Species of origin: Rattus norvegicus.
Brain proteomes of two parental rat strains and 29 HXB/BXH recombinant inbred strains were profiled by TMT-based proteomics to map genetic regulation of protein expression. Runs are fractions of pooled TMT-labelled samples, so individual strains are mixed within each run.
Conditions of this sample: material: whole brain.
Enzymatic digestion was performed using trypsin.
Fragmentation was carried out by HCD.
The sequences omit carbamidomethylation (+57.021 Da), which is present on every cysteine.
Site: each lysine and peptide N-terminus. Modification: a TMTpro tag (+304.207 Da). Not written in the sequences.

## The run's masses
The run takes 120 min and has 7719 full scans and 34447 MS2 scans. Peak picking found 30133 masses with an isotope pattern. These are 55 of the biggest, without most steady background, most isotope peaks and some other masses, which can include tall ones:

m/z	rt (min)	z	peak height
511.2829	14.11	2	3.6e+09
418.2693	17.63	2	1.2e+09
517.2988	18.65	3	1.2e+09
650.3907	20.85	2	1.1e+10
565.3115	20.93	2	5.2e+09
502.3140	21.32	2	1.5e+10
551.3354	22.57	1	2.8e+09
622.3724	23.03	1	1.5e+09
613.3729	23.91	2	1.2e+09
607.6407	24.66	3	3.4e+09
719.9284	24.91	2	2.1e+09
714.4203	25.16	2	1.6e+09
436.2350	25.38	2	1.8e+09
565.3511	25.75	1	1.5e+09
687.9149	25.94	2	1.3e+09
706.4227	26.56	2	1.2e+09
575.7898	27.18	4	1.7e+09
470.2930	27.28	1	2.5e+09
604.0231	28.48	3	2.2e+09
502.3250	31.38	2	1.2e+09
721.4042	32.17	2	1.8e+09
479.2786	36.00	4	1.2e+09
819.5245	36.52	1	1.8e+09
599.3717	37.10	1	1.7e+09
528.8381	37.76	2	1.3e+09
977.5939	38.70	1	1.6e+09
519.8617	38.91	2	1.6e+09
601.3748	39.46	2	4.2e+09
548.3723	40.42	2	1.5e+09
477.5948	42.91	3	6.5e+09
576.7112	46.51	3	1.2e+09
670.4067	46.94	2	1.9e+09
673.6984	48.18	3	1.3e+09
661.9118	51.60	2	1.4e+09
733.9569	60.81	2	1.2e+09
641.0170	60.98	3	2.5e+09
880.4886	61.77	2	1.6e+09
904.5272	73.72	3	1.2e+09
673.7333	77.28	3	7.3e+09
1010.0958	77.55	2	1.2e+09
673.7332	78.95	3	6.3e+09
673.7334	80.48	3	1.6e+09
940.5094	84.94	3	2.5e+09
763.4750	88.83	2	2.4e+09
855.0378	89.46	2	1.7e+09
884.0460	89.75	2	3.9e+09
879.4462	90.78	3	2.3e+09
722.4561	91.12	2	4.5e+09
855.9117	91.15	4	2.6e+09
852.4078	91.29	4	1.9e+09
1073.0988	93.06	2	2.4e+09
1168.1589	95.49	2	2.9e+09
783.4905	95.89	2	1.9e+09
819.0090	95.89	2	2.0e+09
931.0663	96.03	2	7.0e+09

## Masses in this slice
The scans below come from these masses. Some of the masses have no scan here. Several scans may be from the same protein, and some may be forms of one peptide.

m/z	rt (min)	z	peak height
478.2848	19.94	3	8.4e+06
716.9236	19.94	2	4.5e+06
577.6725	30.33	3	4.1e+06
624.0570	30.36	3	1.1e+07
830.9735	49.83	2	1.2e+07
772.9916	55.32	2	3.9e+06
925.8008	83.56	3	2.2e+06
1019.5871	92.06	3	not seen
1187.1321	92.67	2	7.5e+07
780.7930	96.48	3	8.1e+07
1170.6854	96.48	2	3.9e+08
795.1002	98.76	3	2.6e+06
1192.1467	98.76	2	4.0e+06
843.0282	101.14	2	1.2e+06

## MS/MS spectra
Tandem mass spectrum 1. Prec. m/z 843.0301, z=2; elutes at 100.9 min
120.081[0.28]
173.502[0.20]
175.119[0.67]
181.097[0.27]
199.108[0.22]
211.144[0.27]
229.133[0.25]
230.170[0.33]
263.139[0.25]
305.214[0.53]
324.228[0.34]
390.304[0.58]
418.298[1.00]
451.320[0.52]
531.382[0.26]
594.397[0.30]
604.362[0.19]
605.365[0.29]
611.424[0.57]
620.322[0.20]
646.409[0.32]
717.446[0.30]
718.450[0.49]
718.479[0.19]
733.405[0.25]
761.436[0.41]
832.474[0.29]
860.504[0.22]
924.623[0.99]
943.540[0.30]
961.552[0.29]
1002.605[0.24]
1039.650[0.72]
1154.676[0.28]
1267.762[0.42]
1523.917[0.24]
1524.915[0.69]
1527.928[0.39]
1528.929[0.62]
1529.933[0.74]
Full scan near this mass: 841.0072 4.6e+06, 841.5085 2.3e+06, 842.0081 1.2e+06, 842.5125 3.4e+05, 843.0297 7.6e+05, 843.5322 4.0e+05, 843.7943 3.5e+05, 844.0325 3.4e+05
What each peak is: 175.119 is y1 +R, 611.424 is y5, 924.623 is y8 +VTI, 1039.650 is y9 +D, 1154.676 is y10 +D, 1267.762 is y11 +L, 418.298 is b1 +I, 531.382 is b2 +L, 646.409 is b3 +D, 761.436 is b4 +D, 860.504 is b5 +V, 961.552 is b6 +T, 594.397 is y5-NH3, 943.540 is b6-H2O, 390.304 is a1, 211.144 is internal IP, 324.228 is internal IPL, 305.214 is tag ion
Candidates, best first:
1. ILDDVTIPLLLR (99%)

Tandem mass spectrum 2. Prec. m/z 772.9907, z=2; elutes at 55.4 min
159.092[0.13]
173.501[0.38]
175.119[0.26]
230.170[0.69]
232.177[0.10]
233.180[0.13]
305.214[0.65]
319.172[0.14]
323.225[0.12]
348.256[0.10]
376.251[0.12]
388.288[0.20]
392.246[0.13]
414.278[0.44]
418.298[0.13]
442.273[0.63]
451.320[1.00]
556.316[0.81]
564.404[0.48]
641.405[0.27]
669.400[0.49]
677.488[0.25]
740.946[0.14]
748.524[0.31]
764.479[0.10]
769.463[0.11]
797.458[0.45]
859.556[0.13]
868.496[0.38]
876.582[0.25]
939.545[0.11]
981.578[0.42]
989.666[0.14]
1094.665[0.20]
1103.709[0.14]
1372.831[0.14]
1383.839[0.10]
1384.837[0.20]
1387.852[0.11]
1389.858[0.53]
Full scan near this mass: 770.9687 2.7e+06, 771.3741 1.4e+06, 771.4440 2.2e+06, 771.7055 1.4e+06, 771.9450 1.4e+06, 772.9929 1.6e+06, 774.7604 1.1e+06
What each peak is: 451.320 is y1 +K, 564.404 is y2 +L, 677.488 is y3 +L, 748.524 is y4 +A, 876.582 is y5 +Q, 989.666 is y6 +I, 1103.709 is y7 +N, 442.273 is b1 +H, 556.316 is b2 +N, 669.400 is b3 +I, 797.458 is b4 +Q, 868.496 is b5 +A, 981.578 is b6 +L, 1094.665 is b7 +L, 859.556 is y5-NH3, 414.278 is a1, 641.405 is a3, 769.463 is a4, 764.479 is prec-NH3(2+), 305.214 is tag ion
Candidates, best first:
1. HNIQALLK (99%)

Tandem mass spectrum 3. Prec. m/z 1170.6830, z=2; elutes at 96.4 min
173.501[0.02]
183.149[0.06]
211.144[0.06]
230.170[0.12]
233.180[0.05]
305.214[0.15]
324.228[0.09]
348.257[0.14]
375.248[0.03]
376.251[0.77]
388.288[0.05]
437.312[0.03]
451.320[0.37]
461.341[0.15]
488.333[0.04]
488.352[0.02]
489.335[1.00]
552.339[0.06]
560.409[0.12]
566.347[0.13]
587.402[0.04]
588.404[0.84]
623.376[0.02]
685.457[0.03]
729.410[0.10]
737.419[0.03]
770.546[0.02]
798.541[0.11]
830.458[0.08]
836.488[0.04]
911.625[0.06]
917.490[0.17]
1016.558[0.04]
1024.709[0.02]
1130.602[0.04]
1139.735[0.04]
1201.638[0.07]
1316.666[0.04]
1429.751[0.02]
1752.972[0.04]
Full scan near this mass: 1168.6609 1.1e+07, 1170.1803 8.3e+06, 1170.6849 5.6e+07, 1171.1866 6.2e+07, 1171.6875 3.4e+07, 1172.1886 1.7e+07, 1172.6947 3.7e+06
What each peak is: 451.320 is y1 +K, 566.347 is y2 +D, 729.410 is y3 +Y, 830.458 is y4 +T, 917.490 is y5 +S, 1016.558 is y6 +V, 1130.602 is y7 +N, 1201.638 is y8 +A, 1316.666 is y9 +D, 1429.751 is y10 +L, 1752.972 is y13 +PIL, 376.251 is b1 +A, 489.335 is b2 +I, 588.404 is b3 +V, 685.457 is b4 +P, 798.541 is b5 +I, 911.625 is b6 +L, 1024.709 is b7 +L, 1139.735 is b8 +D, 348.257 is a1, 461.341 is a2, 560.409 is a3, 770.546 is a5, 183.149 is internal PI-CO, 211.144 is internal PI, 324.228 is internal PIL, 437.312 is internal PILL, 552.339 is internal PILLD, 623.376 is internal PILLDA, 305.214 is tag ion
Candidates, best first:
1. AIVPILLDANVSTYDK (99%)

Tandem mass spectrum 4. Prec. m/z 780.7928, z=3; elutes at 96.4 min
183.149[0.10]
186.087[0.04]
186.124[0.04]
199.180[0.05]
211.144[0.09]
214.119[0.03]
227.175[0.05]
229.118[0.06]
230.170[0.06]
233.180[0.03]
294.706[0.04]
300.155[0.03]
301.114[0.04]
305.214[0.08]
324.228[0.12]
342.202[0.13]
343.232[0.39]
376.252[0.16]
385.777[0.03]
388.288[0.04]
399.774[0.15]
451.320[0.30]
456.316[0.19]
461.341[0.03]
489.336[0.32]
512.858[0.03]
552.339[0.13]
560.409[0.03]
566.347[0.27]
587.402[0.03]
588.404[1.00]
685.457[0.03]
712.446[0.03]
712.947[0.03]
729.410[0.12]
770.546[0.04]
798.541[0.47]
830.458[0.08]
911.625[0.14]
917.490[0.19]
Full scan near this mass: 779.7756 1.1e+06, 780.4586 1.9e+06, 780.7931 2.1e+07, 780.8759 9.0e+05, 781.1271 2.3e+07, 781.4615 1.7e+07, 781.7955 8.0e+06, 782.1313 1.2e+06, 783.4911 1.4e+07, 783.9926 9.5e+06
The same neutral mass as scan 3, in a different charge state and at about the same time. The peaks in common include that scan's b4, b5, b6, y1, y2, y3, y4 and y5.
What each peak is: 451.320 is y1 +K, 566.347 is y2 +D, 729.410 is y3 +Y, 830.458 is y4 +T, 917.490 is y5 +S, 376.252 is b1 +A, 489.336 is b2 +I, 588.404 is b3 +V, 685.457 is b4 +P, 798.541 is b5 +I, 911.625 is b6 +L, 461.341 is a2, 560.409 is a3, 770.546 is a5, 183.149 is internal PI-CO, 186.087 is internal AN, 186.124 is internal NV-CO, 199.180 is internal IL-CO, 211.144 is internal PI, 214.119 is internal NV, 227.175 is internal IL, 229.118 is internal LD, 300.155 is internal LDA, 301.114 is internal DAN, 324.228 is internal PIL, 342.202 is internal LLD, 552.339 is internal PILLD, 305.214 is tag ion
Candidates, best first:
1. AIVPILLDANVSTYDK (99%)

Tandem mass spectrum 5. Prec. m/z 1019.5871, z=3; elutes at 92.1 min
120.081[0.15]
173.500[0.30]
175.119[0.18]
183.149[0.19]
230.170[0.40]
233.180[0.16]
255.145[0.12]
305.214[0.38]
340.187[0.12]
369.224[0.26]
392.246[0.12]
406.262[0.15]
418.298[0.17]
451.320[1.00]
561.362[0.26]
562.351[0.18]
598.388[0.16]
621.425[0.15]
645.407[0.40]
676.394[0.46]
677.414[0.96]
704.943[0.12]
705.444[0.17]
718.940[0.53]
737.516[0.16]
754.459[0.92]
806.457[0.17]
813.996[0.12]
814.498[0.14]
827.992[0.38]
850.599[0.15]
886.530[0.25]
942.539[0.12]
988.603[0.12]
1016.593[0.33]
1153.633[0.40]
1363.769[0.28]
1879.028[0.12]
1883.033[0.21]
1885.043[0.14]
What each peak is: 451.320 is y1 +K, 677.414 is y3 +PE, 806.457 is y4 +E, 1016.593 is y6 +PI, 737.516 is b1 +K, 850.599 is b2 +L, 561.362 is b5(2+) +PSS, 645.407 is b7(2+) +PA, 718.940 is b8(2+) +F, 754.459 is b9(2+) +A, 827.992 is b10(2+) +F, 562.351 is y2-H2O, 340.187 is internal EPI, 120.081 is imm. F, 305.214 is tag ion
Candidates, best first:
1. KLPSSPAFAFVSAEPIEPEK (99%)

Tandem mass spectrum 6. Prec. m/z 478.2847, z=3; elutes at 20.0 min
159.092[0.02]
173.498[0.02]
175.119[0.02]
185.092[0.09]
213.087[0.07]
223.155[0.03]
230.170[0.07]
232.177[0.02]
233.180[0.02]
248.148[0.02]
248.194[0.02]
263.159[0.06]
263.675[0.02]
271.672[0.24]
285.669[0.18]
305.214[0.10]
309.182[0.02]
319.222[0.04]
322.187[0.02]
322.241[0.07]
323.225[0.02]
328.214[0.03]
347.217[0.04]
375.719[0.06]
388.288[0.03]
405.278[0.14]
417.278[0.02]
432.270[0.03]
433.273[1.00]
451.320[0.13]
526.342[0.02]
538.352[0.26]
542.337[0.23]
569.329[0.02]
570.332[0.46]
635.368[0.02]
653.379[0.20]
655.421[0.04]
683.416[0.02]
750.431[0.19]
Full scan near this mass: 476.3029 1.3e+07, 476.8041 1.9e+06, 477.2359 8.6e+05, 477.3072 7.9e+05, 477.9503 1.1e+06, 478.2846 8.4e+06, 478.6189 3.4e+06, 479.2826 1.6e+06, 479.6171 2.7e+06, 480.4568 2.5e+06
What each peak is: 451.320 is y1 +K, 538.352 is y2 +S, 653.379 is y3 +D, 750.431 is y4 +P, 375.719 is y4(2+), 433.273 is b1 +Q, 570.332 is b2 +H, 285.669 is b2(2+), 683.416 is b3 +I, 635.368 is y3-H2O, 405.278 is a1, 542.337 is a2, 655.421 is a3, 185.092 is internal PD-CO, 213.087 is internal PD, 305.214 is tag ion
Candidates, best first:
1. QHIPDSK (99%)

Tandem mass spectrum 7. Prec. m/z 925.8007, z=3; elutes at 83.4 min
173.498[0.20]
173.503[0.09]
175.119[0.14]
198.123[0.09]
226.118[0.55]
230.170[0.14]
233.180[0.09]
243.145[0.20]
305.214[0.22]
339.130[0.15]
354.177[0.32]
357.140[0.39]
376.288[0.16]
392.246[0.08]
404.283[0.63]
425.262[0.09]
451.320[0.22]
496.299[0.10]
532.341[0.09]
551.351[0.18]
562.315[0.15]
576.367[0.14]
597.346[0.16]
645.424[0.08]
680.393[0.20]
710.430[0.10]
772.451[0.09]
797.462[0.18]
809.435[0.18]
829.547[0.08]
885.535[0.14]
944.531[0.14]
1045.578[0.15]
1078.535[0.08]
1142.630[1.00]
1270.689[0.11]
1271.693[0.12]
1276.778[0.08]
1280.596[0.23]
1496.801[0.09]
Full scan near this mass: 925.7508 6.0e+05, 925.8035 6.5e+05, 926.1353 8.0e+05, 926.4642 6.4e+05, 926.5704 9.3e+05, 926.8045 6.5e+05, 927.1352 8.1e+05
What each peak is: 175.119 is y1 +R, 425.262 is y3 +HL, 496.299 is y4 +A, 597.346 is y5 +T, 710.430 is y6 +L, 797.462 is y7 +S, 944.531 is y8 +F, 1045.578 is y9 +T, 1142.630 is y10 +P, 1270.689 is y11 +Q, 404.283 is b1 +V, 551.351 is b2 +F, 680.393 is b3 +E, 809.435 is b4 +E, 1078.535 is b7 +DPG, 1280.596 is b9 +SD, 376.288 is a1, 198.123 is internal PQ-CO, 226.118 is internal PQ, 354.177 is internal PQQ, 357.140 is internal DPGS, 305.214 is tag ion, 1271.693 is y11 13C
Candidates, best first:
1. VFEEDPGSDPQQPTFSLTAHLR (99%)

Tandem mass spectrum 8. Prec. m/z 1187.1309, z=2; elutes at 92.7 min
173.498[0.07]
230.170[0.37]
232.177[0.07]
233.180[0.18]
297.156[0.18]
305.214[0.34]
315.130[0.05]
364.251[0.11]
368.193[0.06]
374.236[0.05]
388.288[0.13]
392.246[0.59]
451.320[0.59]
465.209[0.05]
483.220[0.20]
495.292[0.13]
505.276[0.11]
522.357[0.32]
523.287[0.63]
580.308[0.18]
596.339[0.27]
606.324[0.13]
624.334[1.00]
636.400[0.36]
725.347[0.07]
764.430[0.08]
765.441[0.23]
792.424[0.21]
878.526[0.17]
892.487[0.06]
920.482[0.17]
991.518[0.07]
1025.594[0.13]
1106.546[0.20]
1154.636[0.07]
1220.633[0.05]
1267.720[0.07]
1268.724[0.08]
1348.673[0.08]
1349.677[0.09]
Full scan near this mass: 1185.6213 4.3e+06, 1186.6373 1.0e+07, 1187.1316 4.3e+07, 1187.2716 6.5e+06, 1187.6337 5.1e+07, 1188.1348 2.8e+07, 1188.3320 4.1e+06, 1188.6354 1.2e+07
What each peak is: 451.320 is y1 +K, 522.357 is y2 +A, 636.400 is y3 +N, 765.441 is y4 +E, 878.526 is y5 +L, 1025.594 is y6 +F, 1154.636 is y7 +E, 1267.720 is y8 +L, 392.246 is b1 +S, 523.287 is b2 +M, 624.334 is b3 +T, 792.424 is b5 +PA, 920.482 is b6 +Q, 991.518 is b7 +A, 1106.546 is b8 +D, 1348.673 is b10 +LE, 505.276 is b2-H2O, 606.324 is b3-H2O, 364.251 is a1, 495.292 is a2, 596.339 is a3, 764.430 is a5, 892.487 is a6, 297.156 is internal PAQ, 315.130 is internal QAD, 368.193 is internal PAQA, 483.220 is internal PAQAD, 305.214 is tag ion, 1268.724 is y8 13C, 1349.677 is b10 13C
Candidates, best first:
1. SMTPAQADLEFLENAK (99%)

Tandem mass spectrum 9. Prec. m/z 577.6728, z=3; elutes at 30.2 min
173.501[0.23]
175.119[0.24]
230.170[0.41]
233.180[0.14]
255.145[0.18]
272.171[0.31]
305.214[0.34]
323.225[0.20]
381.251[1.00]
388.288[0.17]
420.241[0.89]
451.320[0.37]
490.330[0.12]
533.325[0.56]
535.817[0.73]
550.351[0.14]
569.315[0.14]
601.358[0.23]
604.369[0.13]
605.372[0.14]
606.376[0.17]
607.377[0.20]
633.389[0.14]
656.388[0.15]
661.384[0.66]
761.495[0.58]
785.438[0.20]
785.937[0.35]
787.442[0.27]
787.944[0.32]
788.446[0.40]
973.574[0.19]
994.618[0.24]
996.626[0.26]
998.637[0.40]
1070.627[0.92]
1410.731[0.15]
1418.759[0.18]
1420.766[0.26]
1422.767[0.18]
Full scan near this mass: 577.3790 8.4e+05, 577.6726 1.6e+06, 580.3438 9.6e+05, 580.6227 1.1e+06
What each peak is: 175.119 is y1 +R, 272.171 is y2 +P, 761.495 is y4 +GK, 381.251 is y4(2+), 973.574 is y6 +PD, 1070.627 is y7 +P, 535.817 is y7(2+), 656.388 is y9(2+) +IQ, 420.241 is b1 +D, 533.325 is b2 +I, 661.384 is b3 +Q, 255.145 is y2-NH3, 633.389 is a3, 490.330 is internal GK, 305.214 is tag ion
Candidates, best first:
1. DIQPPDGKPR (99%)

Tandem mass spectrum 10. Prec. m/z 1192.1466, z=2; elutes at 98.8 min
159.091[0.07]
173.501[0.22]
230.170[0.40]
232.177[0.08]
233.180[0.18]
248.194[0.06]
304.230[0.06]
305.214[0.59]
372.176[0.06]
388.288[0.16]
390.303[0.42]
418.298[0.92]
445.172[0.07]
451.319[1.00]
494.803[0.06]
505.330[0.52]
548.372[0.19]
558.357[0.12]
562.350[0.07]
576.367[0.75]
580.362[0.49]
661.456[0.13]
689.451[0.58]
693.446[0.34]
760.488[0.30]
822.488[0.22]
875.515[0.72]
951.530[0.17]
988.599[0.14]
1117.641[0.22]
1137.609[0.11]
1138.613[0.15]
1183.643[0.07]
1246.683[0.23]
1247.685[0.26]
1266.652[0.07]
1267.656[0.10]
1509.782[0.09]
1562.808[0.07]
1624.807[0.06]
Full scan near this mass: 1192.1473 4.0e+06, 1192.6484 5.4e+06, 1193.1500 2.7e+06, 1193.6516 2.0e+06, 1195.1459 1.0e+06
What each peak is: 451.319 is y1 +K, 580.362 is y2 +E, 693.446 is y3 +L, 822.488 is y4 +E, 951.530 is y5 +E, 1137.609 is y6 +W, 1266.652 is y7 +E, 418.298 is b1 +L, 505.330 is b2 +S, 576.367 is b3 +A, 689.451 is b4 +L, 760.488 is b5 +A, 875.515 is b6 +D, 988.599 is b7 +L, 1117.641 is b8 +E, 1246.683 is b9 +E, 562.350 is y2-H2O, 558.357 is b3-H2O, 390.303 is a1, 548.372 is a3, 661.456 is a4, 1183.643 is prec-NH3(2+), 372.176 is internal LEE, 445.172 is internal EEW, 159.091 is imm. W, 305.214 is tag ion, 1138.613 is y6 13C, 1247.685 is b9 13C, 1267.656 is y7 13C
Candidates, best first:
1. LSALADLEEWEELEK (99%)

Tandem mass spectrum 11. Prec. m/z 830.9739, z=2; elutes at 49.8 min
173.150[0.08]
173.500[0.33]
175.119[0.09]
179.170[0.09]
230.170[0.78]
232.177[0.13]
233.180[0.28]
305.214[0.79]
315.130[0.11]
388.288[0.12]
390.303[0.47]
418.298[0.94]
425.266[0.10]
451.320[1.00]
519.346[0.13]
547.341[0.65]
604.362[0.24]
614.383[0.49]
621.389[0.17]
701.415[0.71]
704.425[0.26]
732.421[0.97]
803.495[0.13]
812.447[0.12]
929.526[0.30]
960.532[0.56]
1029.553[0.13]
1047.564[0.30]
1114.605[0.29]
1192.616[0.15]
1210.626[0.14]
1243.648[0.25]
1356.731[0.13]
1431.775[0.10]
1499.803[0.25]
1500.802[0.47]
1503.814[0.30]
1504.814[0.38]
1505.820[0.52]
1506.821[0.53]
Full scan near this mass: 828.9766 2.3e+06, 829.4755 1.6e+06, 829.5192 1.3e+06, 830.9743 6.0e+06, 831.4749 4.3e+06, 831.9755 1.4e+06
What each peak is: 451.320 is y1 +K, 614.383 is y2 +Y, 701.415 is y3 +S, 929.526 is y5 +VE, 1114.605 is y7 +GQ, 1243.648 is y8 +E, 418.298 is b1 +L, 547.341 is b2 +E, 604.362 is b3 +G, 732.421 is b4 +Q, 960.532 is b6 +VE, 1047.564 is b7 +S, 1210.626 is b8 +Y, 812.447 is y4-H2O, 1029.553 is b7-H2O, 1192.616 is b8-H2O, 390.303 is a1, 519.346 is a2, 704.425 is a4, 315.130 is internal EGQ, 305.214 is tag ion
Candidates, best first:
1. LEGQVESYK (99%)

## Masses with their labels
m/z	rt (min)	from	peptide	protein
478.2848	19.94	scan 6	QHIPDSK	Abca8a
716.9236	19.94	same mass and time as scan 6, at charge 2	QHIPDSK	Abca8a
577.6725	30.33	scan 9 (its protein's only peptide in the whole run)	DIQPPDGKPR	Plekhb2 (rests on one peptide)
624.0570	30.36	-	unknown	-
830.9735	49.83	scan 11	LEGQVESYK	Hook3
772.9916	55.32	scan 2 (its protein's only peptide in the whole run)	HNIQALLK	Prkar1a (rests on one peptide)
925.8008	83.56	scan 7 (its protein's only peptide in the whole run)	VFEEDPGSDPQQPTFSLTAHLR	Ciao1 (rests on one peptide)
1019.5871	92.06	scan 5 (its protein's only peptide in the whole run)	KLPSSPAFAFVSAEPIEPEK	Mtcl2 (rests on one peptide)
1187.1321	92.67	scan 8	SMTPAQADLEFLENAK	Epb41
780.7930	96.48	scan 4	AIVPILLDANVSTYDK	Stxbp1
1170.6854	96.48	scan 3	AIVPILLDANVSTYDK	Stxbp1
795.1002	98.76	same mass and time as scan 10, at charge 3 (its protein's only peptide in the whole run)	LSALADLEEWEELEK	Vps16 (rests on one peptide)
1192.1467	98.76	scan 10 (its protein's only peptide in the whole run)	LSALADLEEWEELEK	Vps16 (rests on one peptide)
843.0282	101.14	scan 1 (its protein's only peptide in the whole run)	ILDDVTIPLLLR	Usp35 (rests on one peptide)